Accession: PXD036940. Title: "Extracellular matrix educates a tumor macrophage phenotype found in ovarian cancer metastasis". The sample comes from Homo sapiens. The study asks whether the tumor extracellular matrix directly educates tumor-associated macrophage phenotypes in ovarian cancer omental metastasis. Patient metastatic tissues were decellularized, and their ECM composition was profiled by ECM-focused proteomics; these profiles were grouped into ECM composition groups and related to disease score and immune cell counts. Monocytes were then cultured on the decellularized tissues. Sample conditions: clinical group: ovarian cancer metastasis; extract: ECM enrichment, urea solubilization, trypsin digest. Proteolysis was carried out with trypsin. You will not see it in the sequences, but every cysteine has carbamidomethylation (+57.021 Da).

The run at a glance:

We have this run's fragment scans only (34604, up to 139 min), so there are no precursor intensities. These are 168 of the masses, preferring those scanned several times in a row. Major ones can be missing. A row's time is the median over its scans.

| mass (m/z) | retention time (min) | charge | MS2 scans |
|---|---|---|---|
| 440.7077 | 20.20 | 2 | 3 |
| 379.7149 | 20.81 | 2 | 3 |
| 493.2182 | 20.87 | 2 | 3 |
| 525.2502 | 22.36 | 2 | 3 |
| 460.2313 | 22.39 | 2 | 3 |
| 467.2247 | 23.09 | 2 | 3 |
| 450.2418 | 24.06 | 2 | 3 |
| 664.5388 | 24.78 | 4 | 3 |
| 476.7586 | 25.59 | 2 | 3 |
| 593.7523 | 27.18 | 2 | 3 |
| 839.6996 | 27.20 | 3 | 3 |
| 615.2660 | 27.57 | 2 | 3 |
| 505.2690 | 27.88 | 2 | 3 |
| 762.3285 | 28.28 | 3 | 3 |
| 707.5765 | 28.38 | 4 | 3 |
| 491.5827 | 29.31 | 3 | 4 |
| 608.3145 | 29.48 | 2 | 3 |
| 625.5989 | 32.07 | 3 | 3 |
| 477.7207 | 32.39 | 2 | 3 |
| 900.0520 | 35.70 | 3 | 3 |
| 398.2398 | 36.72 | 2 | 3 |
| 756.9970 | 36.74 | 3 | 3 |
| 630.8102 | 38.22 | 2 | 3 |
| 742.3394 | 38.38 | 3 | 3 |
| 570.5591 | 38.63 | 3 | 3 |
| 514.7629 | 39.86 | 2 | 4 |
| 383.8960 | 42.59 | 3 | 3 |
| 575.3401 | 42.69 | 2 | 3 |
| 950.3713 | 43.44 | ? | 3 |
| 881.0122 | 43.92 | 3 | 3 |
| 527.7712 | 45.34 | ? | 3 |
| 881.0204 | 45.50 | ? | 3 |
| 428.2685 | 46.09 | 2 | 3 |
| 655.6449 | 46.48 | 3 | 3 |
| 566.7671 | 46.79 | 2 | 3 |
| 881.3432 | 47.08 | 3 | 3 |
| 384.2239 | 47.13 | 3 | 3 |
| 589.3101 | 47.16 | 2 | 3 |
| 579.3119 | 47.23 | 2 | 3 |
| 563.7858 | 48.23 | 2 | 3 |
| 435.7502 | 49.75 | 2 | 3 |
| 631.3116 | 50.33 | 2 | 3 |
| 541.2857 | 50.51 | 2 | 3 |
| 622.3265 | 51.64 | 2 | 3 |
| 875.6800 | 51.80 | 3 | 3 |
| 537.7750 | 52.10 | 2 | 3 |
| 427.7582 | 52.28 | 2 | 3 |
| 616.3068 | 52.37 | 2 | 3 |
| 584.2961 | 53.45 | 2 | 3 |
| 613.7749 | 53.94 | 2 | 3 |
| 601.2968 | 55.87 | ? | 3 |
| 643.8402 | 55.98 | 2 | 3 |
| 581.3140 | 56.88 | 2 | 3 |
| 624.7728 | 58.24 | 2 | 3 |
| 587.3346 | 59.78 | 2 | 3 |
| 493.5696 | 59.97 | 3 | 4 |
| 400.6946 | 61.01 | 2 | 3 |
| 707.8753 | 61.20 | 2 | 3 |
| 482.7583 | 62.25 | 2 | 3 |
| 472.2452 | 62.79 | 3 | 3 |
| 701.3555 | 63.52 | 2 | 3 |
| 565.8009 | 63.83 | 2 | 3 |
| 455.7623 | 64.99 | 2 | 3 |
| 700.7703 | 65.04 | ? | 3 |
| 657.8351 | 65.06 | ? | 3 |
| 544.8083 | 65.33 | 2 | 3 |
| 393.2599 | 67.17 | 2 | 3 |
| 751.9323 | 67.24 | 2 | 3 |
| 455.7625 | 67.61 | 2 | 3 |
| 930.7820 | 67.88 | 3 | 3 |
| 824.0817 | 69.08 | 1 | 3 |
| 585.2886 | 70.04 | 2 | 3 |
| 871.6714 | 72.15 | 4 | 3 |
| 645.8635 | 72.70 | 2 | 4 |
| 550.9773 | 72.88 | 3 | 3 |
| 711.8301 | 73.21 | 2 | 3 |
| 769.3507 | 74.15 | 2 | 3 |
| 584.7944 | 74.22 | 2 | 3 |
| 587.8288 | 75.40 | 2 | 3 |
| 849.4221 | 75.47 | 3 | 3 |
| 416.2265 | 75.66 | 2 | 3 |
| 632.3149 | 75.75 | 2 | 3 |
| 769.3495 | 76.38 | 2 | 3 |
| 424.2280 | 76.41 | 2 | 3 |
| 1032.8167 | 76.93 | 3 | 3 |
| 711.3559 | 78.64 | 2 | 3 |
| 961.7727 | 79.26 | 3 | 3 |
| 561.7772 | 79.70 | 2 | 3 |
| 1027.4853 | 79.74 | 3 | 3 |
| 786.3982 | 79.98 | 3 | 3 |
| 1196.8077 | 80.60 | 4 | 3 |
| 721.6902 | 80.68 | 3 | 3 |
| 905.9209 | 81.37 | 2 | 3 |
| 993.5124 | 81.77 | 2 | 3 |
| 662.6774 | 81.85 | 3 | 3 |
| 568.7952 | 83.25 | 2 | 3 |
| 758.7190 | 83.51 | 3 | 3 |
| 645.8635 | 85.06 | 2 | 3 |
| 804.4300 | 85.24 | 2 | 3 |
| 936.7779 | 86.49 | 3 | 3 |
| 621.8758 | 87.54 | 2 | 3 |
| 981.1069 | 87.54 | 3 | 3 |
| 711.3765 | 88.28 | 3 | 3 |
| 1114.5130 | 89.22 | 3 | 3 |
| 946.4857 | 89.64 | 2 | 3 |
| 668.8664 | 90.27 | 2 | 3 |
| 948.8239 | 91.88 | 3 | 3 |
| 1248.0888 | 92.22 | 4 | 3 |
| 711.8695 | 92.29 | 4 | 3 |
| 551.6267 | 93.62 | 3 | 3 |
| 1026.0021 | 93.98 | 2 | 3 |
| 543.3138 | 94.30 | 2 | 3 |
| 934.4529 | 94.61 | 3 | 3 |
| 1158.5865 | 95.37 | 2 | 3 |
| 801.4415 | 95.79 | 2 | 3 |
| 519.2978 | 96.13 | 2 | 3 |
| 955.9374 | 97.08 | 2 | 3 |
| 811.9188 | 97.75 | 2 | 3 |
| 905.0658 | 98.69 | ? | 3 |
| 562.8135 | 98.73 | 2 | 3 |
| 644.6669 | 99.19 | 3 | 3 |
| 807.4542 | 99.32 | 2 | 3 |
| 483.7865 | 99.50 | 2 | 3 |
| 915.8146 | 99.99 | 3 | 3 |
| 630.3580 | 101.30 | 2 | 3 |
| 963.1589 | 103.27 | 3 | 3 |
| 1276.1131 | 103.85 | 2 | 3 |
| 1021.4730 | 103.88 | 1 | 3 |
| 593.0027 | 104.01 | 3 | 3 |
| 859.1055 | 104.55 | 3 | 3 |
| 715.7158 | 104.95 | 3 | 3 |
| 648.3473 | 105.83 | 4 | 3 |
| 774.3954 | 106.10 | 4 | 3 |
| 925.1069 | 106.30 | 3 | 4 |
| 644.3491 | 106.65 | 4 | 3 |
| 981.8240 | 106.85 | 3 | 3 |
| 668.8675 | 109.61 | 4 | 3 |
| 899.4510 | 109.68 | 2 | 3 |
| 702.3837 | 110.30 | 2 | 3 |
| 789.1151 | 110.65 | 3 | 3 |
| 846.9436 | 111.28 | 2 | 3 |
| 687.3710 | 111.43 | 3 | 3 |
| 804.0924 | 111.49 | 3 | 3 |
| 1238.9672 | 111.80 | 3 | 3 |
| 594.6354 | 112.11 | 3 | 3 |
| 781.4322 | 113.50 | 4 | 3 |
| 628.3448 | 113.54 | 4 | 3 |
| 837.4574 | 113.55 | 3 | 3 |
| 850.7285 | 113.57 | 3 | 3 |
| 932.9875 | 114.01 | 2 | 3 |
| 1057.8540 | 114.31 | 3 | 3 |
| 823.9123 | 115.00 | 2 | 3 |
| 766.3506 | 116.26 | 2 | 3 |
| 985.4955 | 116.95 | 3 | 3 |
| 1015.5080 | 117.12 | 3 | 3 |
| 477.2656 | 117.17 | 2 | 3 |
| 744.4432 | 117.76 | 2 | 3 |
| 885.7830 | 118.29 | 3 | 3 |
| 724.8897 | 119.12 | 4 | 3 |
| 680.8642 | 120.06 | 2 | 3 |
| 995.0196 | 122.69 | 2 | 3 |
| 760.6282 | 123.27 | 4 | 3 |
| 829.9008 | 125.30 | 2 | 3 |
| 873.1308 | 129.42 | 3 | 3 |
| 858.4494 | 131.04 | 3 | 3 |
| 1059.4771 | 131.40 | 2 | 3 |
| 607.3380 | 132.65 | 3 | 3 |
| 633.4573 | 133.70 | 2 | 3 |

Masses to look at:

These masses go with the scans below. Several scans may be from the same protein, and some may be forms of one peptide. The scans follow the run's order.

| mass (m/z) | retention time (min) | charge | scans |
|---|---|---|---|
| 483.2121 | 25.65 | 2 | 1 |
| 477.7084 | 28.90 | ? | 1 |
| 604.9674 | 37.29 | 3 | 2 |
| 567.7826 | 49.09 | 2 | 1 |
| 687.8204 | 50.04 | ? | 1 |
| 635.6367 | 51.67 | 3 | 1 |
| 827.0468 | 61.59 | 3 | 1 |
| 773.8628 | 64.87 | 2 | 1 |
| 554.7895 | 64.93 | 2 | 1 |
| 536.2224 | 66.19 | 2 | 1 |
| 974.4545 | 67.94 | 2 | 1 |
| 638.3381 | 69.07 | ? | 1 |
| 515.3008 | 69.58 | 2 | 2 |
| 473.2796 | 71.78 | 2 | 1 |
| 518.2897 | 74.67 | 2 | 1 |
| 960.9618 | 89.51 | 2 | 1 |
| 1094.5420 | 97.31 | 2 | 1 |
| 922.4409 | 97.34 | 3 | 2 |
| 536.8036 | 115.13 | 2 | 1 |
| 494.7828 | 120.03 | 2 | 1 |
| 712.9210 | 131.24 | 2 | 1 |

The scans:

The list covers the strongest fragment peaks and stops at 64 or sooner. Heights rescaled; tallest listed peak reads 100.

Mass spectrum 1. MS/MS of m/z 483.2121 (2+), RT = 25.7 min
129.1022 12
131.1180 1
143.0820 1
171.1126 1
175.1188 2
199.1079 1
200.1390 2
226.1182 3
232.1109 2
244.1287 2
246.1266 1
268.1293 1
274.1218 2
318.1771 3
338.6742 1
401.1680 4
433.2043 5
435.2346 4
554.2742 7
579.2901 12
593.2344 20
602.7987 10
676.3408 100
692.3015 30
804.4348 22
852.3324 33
Fragment assignments:
318.1771,y3
433.2043,y4
593.2344,y5
692.3015,y6
852.3324,y7
274.1218,b2
129.1022,y1-H2O
246.1266,a2
Potential peptides:
- ICVCDNGK 99%
From: Collagen alpha-1(I) chain (COL1A1, P02452)

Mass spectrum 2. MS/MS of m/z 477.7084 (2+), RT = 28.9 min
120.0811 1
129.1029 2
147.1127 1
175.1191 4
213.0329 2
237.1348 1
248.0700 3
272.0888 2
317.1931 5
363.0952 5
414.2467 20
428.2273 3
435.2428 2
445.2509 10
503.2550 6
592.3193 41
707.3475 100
Fragment assignments:
175.1191,y1
317.1931,y3
445.2509,y4
592.3193,y5
707.3475,y6
248.0700,b2
363.0952,b3
428.2273,y4-NH3
120.0811,immonium F
Potential peptides:
- SCDFQAAR 99%
From: Protein 4.2 (EPB42, P16452)

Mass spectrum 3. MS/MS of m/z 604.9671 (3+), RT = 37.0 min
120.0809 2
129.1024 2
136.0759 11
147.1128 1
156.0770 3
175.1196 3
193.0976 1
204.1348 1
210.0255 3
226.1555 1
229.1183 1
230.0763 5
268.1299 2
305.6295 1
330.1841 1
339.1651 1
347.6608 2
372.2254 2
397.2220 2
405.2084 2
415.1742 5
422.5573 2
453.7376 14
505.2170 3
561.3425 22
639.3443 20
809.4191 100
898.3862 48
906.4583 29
Fragment assignments:
147.1128,y1
204.1348,y2
372.2254,y4
639.3443,y7
809.4191,y9
405.2084,y9^2+
906.4583,y10
453.7376,y10^2+
129.1024,a2
226.1555,a3
268.1299,int(GPP[Oxidation])
339.1651,int(AGPP[Oxidation])
Potential peptides:
- VGPP[Oxidation]GPSGNAGPP[Oxidation]GPP[Oxidation]GPAGK 30%
- something else 70%
From: Collagen alpha-1(I) chain (COL1A1, P02452), if the peptide is right

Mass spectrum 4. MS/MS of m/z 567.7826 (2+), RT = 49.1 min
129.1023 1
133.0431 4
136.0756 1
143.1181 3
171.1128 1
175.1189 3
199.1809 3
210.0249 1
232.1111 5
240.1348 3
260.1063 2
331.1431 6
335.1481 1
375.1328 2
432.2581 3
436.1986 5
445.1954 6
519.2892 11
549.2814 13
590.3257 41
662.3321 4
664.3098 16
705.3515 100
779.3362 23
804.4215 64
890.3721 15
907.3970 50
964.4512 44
Fragment assignments:
175.1189,y1
432.2581,y4
519.2892,y5
590.3257,y6
705.3515,y7
804.4215,y8
964.4512,y9
171.1128,b2
331.1431,b3
143.1181,a2
232.1111,int(CV-CO)
260.1063,int(CV)
375.1328,int(CVN[Deamidated])
133.0431,immonium C(cam)
Potential peptides:
- GLCVN[Deamidated]ASAVSR 99%
From: Insulin-like growth factor-binding protein 3 (IGFBP3, P17936)

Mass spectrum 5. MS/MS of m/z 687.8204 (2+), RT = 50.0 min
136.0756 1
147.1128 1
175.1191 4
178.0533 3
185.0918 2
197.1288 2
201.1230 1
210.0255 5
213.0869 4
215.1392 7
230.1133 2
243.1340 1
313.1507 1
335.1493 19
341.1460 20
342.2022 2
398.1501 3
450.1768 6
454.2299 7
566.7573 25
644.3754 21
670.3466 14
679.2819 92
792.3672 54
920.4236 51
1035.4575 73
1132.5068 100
Fragment assignments:
175.1191,y1
335.1493,y2
450.1768,y3
679.2819,y5
792.3672,y6
920.4236,y7
1035.4575,y8
1132.5068,y9
566.7573,y9^2+
243.1340,b2
215.1392,a2
185.0918,int(PD-CO)
213.0869,int(PD)
230.1133,int(TQ)
341.1460,int(PDQ)
454.2299,int(LPDQ)
Potential peptides:
- ELPDQITQDCR 99%
From: Stabilin-1 (STAB1, Q9NY15)

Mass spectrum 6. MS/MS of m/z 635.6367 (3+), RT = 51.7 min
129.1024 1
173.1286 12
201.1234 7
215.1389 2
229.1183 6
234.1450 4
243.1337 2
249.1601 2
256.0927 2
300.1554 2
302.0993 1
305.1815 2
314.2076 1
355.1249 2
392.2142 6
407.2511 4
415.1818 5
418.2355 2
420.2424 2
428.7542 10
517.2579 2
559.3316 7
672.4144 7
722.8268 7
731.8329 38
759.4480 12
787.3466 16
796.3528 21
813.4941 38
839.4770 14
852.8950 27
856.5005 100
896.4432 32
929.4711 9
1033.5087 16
Fragment assignments:
234.1450,y2
305.1815,y3
392.2142,y4
896.4432,y8
1033.5087,y9
517.2579,y9^2+
731.8329,y13^2+
796.3528,y14^2+
852.8950,y15^2+
201.1234,b2
314.2076,b3
129.1024,y1-H2O
722.8268,y13-H2O^2+
787.3466,y14-H2O^2+
173.1286,a2
215.1389,int(LE-CO)
243.1337,int(LE)
300.1554,int(LEG)
Potential peptides:
- SLLEGQEDHYNNLSASK 99%
From: Keratin, type I cytoskeletal 19 (KRT19, P08727) (or a close relative)

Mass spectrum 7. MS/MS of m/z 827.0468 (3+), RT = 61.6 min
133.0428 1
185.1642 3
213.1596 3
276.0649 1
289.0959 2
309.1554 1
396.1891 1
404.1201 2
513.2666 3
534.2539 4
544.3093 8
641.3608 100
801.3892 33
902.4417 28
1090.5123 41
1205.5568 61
Fragment assignments:
544.3093,y5
641.3608,y6
801.3892,y7
902.4417,y8
1090.5123,y10
1205.5568,y11
213.1596,b2
185.1642,a2
276.0649,int(DC)
289.0959,int(CQ)
309.1554,int(PPN)
396.1891,int(PPNS)
404.1201,int(DCQ)
133.0428,immonium C(cam)
Potential peptides:
- IVAGSCVDCQALN[Deamidated]TSTCPPNSVK 90%
From: Stabilin-1 (STAB1, Q9NY15)

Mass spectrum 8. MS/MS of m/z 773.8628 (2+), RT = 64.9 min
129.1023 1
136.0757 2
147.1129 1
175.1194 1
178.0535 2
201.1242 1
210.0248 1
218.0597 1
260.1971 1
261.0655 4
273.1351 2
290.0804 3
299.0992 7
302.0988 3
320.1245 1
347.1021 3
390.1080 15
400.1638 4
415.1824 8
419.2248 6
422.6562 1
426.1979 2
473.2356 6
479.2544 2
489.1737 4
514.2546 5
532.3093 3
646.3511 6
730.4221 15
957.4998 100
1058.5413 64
Fragment assignments:
147.1129,y1
419.2248,y4
532.3093,y5
646.3511,y6
957.4998,y9
479.2544,y9^2+
1058.5413,y10
261.0655,b2
390.1080,b3
489.1737,b4
129.1023,y1-H2O
201.1242,int(VT)
290.0804,int(CE)
426.1979,int(PDVN)
Potential peptides:
- [Carbamyl]-GCEVTPDVNISGQK 85%
- something else 15%
From: Fermitin family homolog 2 (FERMT2, Q96AC1)

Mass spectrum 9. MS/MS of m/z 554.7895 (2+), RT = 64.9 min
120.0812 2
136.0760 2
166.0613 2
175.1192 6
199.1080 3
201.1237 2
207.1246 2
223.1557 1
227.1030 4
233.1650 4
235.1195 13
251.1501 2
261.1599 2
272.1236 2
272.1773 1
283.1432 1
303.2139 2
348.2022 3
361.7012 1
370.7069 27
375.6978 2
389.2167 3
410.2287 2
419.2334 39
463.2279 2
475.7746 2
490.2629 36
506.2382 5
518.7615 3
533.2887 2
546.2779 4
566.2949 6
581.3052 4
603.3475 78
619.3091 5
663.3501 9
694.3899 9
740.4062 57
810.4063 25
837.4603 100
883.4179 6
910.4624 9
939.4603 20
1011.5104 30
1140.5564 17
Fragment assignments:
175.1192,y1
389.2167,y3
490.2629,y4
603.3475,y5
740.4062,y6
370.7069,y6^2+
837.4603,y7
419.2334,y7^2+
475.7746,y8^2+
272.1236,b2
506.2382,b4
361.7012,y6-H2O^2+
546.2779,prec-NH3^2+
201.1237,int(TV)
207.1246,int(PH-CO)
223.1557,int(HI-CO)
235.1195,int(PH)
251.1501,int(HI)
348.2022,int(LPH)
663.3501,int(PHITVD)
Potential peptides:
- [Carbamyl]-DLPHITVDR 85%
- something else 15%
From: Matrilysin (MMP7, P09237)

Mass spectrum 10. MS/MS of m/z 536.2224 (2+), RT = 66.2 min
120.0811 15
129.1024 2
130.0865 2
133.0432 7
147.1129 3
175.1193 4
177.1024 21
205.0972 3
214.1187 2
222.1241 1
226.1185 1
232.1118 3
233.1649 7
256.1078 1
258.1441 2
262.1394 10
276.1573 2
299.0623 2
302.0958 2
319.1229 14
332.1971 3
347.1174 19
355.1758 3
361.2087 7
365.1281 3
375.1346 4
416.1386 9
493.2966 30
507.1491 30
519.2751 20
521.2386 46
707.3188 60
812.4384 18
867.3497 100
Fragment assignments:
147.1129,y1
262.1394,y2
361.2087,y3
521.2386,y4
707.3188,y5
867.3497,y6
205.0972,b2
365.1281,b3
129.1024,y1-H2O
130.0865,y1-NH3
347.1174,b3-H2O
177.1024,a2
375.1346,int(CVD)
507.1491,int(CWC)
120.0811,immonium F
133.0432,immonium C(cam)
Potential peptides:
- GFCWCVDK 99%
From: Insulin-like growth factor-binding protein 3 (IGFBP3, P17936)

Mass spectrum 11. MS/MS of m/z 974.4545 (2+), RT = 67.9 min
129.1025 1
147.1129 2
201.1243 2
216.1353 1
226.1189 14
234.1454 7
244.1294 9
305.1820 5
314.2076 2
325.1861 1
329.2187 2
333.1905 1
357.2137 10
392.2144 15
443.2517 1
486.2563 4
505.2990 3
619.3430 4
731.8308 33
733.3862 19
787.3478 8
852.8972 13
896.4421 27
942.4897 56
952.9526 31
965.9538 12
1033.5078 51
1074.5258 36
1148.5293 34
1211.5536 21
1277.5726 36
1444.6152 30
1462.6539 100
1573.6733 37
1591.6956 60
Compared with scan 6, the neutral mass is about 43.01 Da heavier. Recurring here: that scan's y2, y3, y4, y8, y9, y13^2+ and y15^2+. Shifted by that mass: scan 6's b2 to 244.1294, b3 to 357.2137.
Fragment assignments:
147.1129,y1
234.1454,y2
305.1820,y3
392.2144,y4
505.2990,y5
619.3430,y6
733.3862,y7
896.4421,y8
1033.5078,y9
1148.5293,y10
1277.5726,y11
1462.6539,y13
731.8308,y13^2+
1591.6956,y14
852.8972,y15^2+
244.1294,b2
357.2137,b3
486.2563,b4
129.1025,y1-H2O
1573.6733,y14-H2O
787.3478,y14-H2O^2+
226.1189,b2-H2O
216.1353,a2
329.2187,a3
965.9538,prec-NH3^2+
201.1243,int(LS)
Potential peptides:
- [Carbamyl]-SLLEGQEDHYNNLSASK 90%
From: Keratin, type I cytoskeletal 19 (KRT19, P08727) (or a close relative)

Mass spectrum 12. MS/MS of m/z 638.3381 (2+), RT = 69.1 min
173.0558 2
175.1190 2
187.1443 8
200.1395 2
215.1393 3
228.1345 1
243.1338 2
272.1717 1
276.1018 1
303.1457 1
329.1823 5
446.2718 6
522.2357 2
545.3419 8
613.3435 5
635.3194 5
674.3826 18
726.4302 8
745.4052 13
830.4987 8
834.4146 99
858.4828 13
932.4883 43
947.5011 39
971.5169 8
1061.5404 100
Fragment assignments:
175.1190,y1
446.2718,y4
545.3419,y5
674.3826,y6
834.4146,y7
947.5011,y8
1061.5404,y9
215.1393,b2
329.1823,b3
187.1443,a2
200.1395,int(LN-CO)
228.1345,int(LN)
Potential peptides:
- TLNICEVGTIR 99%
From: Complement component C6 (C6, P13671)

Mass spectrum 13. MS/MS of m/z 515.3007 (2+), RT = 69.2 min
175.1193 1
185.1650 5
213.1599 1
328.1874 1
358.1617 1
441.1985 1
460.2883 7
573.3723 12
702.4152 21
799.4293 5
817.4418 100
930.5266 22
Fragment assignments:
175.1193,y1
460.2883,y4
573.3723,y5
702.4152,y6
817.4418,y7
930.5266,y8
213.1599,b2
328.1874,b3
799.4293,y7-H2O
185.1650,a2
358.1617,int(LDE)
Potential peptides:
- VLDELTLAR 99%
From: Keratin, type I cytoskeletal 19 (KRT19, P08727) (or a close relative)

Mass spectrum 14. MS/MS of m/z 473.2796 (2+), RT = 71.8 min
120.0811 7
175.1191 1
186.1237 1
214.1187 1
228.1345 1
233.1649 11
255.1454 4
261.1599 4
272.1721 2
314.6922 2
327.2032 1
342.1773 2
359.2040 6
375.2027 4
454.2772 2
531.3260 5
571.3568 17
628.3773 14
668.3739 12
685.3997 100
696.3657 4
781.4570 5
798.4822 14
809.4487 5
Fragment assignments:
175.1191,y1
272.1721,y2
359.2040,y3
571.3568,y5
685.3997,y6
798.4822,y7
261.1599,b2
375.2027,b3
255.1454,y2-NH3
342.1773,y3-NH3
454.2772,y4-H2O
228.1345,y4-NH3^2+
668.3739,y6-NH3
781.4570,y7-NH3
233.1649,a2
186.1237,int(NV-CO)
214.1187,int(NV)
327.2032,int(LNV)
120.0811,immonium F
Potential peptides:
- FLNVLSPR 99%
From: Insulin-like growth factor-binding protein 3 (IGFBP3, P17936)

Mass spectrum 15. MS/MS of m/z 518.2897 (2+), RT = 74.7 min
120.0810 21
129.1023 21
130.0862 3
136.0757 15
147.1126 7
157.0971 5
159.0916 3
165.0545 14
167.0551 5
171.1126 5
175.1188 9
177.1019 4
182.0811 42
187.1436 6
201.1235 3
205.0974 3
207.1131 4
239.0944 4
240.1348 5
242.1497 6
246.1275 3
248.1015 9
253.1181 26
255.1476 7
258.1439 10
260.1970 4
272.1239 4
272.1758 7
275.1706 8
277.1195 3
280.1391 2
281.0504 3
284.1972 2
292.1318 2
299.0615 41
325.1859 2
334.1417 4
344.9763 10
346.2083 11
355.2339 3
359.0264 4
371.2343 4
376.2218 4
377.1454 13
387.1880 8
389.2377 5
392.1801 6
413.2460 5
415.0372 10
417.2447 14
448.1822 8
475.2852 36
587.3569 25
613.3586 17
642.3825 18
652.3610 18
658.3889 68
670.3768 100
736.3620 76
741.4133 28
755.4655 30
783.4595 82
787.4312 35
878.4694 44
Fragment assignments:
182.0811,y1
253.1181,y2
258.1439,b2
387.1880,b3
613.3586,b5
670.3768,b6
783.4595,b7
240.1348,b2-H2O
652.3610,b6-H2O
642.3825,a6
755.4655,a7
242.1497,int(GIA)
284.1972,int(LIG)
355.2339,int(IGIA)
136.0757,immonium Y
Potential peptides:
- KEELIGIAY 99%
From: Fermitin family homolog 2 (FERMT2, Q96AC1)

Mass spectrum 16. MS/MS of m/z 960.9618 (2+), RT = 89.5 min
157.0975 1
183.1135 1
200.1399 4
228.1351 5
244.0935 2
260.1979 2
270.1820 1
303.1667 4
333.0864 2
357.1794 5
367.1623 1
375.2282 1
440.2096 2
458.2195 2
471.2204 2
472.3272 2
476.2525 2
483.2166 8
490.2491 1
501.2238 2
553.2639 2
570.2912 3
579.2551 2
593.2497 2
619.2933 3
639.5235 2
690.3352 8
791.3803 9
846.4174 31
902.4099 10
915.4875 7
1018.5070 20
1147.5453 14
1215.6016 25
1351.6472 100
Fragment assignments:
260.1979,y2
375.2282,y3
490.2491,y4
619.2933,y5
690.3352,y6
791.3803,y7
1018.5070,y9
1147.5453,y10
1351.6472,y12
228.1351,b2
357.1794,b3
471.2204,b4
570.2912,b5
902.4099,y8-NH3
553.2639,b5-NH3
200.1399,a2
157.0975,int(VG)
244.0935,int(EN)
Potential peptides:
- NLENVGFEVQTAEDDLK 99%
From: Complement component C6 (C6, P13671)

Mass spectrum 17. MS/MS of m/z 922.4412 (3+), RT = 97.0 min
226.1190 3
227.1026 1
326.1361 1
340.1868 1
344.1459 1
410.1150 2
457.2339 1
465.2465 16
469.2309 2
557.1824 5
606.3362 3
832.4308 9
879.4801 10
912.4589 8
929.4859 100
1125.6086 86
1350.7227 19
Fragment assignments:
606.3362,y5
832.4308,y7
929.4859,y8
465.2465,y8^2+
1125.6086,y10
1350.7227,y12
344.1459,b3
457.2339,b4
912.4589,y8-NH3
326.1361,b3-H2O
226.1190,int(PQ)
227.1026,int(PE)
340.1868,int(LPE)
469.2309,int(PEIE)
Potential peptides:
- EVDLPEIEADSGCPQPVPPENGFIR 90%
From: Complement component C6 (C6, P13671)

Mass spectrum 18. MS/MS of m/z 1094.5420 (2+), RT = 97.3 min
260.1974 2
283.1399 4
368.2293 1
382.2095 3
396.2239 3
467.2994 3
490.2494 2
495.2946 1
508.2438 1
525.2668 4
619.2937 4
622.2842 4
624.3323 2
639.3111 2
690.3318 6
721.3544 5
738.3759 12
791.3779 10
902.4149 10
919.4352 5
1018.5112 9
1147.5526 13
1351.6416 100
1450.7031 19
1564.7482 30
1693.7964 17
Compared with scan 16, this peptide measures about 267.16 Da heavier. Recurring here: scan 16's y2, y4, y5, y6, y7, y9, y10 and y12. Moved by the same mass: scan 16's b2 to 495.2946 (b5 here), b3 to 624.3323 (b6 here), b4 to 738.3759 (b7 here).
Fragment assignments:
260.1974,y2
490.2494,y4
619.2937,y5
690.3318,y6
791.3779,y7
919.4352,y8
1018.5112,y9
1147.5526,y10
1351.6416,y12
1450.7031,y13
1564.7482,y14
1693.7964,y15
382.2095,b4
495.2946,b5
624.3323,b6
738.3759,b7
902.4149,y8-NH3
721.3544,b7-NH3
467.2994,a5
283.1399,int(PAN)
396.2239,int(PANL)
525.2668,int(PANLE)
639.3111,int(PANLEN)
Potential peptides:
- VPANLENVGFEVQTAEDDLK 99%
From: Complement component C6 (C6, P13671)

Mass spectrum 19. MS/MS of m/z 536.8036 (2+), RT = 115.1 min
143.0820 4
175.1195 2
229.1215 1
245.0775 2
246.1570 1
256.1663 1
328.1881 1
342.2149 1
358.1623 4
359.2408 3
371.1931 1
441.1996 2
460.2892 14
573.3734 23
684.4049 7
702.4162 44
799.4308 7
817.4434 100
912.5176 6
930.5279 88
Relative to scan 13, the neutral mass is about 43.01 Da heavier. The peaks in common include that scan's y1, y4, y5, y6, y7 and y8. Shifted by that mass: scan 13's b2 to 256.1663, b3 to 371.1931.
Fragment assignments:
175.1195,y1
246.1570,y2
359.2408,y3
460.2892,y4
573.3734,y5
702.4162,y6
817.4434,y7
930.5279,y8
143.0820,b1
256.1663,b2
371.1931,b3
342.2149,y3-NH3
684.4049,y6-H2O
799.4308,y7-H2O
912.5176,y8-H2O
245.0775,int(DE)
358.1623,int(LDE)
Potential peptides:
- [Carbamyl]-VLDELTLAR 85%
- something else 15%
From: Keratin, type I cytoskeletal 19 (KRT19, P08727) (or a close relative)

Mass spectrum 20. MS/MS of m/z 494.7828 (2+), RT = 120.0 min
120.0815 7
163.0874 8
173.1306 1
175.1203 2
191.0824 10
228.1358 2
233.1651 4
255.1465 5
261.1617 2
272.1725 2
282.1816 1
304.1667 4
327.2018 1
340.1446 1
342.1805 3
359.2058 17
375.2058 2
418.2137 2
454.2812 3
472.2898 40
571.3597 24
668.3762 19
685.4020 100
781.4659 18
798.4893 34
Against scan 14, the neutral mass is about 43.01 Da heavier. Recurring here: scan 14's y1, y2, y3, y5, y6 and y7. Shifted by that mass: scan 14's b2 to 304.1667, b3 to 418.2137.
Fragment assignments:
175.1203,y1
272.1725,y2
359.2058,y3
472.2898,y4
571.3597,y5
685.4020,y6
798.4893,y7
191.0824,b1
304.1667,b2
418.2137,b3
255.1465,y2-NH3
342.1805,y3-NH3
454.2812,y4-H2O
228.1358,y4-NH3^2+
668.3762,y6-NH3
781.4659,y7-NH3
163.0874,a1
327.2018,int(LNV)
120.0815,immonium F
Potential peptides:
- [Carbamyl]-FLNVLSPR 90%
From: Insulin-like growth factor-binding protein 3 (IGFBP3, P17936)

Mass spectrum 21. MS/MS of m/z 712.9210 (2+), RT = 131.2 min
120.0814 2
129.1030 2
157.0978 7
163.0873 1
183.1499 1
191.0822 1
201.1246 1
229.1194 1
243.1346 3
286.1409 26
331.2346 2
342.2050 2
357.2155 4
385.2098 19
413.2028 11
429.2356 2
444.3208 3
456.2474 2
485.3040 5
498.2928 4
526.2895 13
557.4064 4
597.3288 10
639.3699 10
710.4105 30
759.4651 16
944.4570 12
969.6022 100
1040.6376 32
Fragment assignments:
331.2346,y3
444.3208,y4
557.4064,y5
759.4651,y7
969.6022,y9
485.3040,y9^2+
1040.6376,y10
157.0978,b1
286.1409,b2
385.2098,b3
456.2474,b4
129.1030,a1
357.2155,a3
201.1246,int(IS)
229.1194,int(EV)
342.2050,int(DII)
413.2028,int(PISD)
429.2356,int(ISDI)
526.2895,int(PISDI)
639.3699,int(PISDII)
Potential peptides:
- [Carbamyl]-LEVAPISDIIAIK 85%
- something else 15%
From: Electron transfer flavoprotein subunit alpha, mitochondrial (ETFA, P13804)

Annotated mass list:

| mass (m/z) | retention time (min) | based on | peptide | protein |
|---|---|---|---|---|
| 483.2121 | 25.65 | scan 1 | ICVCDNGK | COL1A1 |
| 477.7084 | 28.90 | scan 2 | SCDFQAAR | EPB42 |
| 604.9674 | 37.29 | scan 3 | VGPP[Oxidation]GPSGNAGPP[Oxidation]GPP[Oxidation]GPAGK (only a guess) | COL1A1, if the peptide is right |
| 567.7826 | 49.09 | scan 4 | GLCVN[Deamidated]ASAVSR | IGFBP3 |
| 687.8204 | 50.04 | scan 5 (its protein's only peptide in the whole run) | ELPDQITQDCR | STAB1 (rests on one peptide) |
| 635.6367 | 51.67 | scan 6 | SLLEGQEDHYNNLSASK | KRT19 (or a close relative) |
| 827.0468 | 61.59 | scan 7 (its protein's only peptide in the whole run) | IVAGSCVDCQALN[Deamidated]TSTCPPNSVK | STAB1 (rests on one peptide) |
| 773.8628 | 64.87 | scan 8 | [Carbamyl]-GCEVTPDVNISGQK | FERMT2 |
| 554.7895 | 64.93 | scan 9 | [Carbamyl]-DLPHITVDR | MMP7 |
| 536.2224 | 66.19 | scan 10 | GFCWCVDK | IGFBP3 |
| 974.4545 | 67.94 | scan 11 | [Carbamyl]-SLLEGQEDHYNNLSASK | KRT19 (or a close relative) |
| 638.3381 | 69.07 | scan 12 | TLNICEVGTIR | C6 |
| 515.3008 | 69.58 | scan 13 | VLDELTLAR | KRT19 (or a close relative) |
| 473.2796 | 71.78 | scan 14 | FLNVLSPR | IGFBP3 |
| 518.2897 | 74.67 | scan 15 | KEELIGIAY | FERMT2 |
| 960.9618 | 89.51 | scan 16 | NLENVGFEVQTAEDDLK | C6 |
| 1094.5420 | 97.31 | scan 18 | VPANLENVGFEVQTAEDDLK | C6 |
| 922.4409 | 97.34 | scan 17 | EVDLPEIEADSGCPQPVPPENGFIR | C6 |
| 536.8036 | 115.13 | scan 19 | [Carbamyl]-VLDELTLAR | KRT19 (or a close relative) |
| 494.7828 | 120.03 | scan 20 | [Carbamyl]-FLNVLSPR | IGFBP3 |
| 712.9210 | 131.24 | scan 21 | [Carbamyl]-LEVAPISDIIAIK | ETFA |

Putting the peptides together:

- Scans 4, 10, 14 and 20: 3 peptides of Insulin-like growth factor-binding protein 3 (IGFBP3, P17936). These scans cover residues 112-122, 226-233 and 260-267 of its 291 residues.
- Scans 5 and 7: 2 peptides of Stabilin-1 (STAB1, Q9NY15). These scans cover residues 62-72 and 661-683 of its 2570 residues.
- Scans 6, 11, 13 and 19: 2 peptides of Keratin, type I cytoskeletal 19 (KRT19, P08727). These scans cover residues 189-197 and 382-398 of its 400 residues. 1 of the peptides could also come from a close relative.
- Scans 8 and 15: 2 peptides of Fermitin family homolog 2 (FERMT2, Q96AC1). These scans cover residues 425-438 and 582-590 of its 680 residues.
- Scans 12, 16, 17 and 18: 4 peptides of Complement component C6 (C6, P13671). These scans cover residues 232-251, 632-656 and 908-918 of its 934 residues.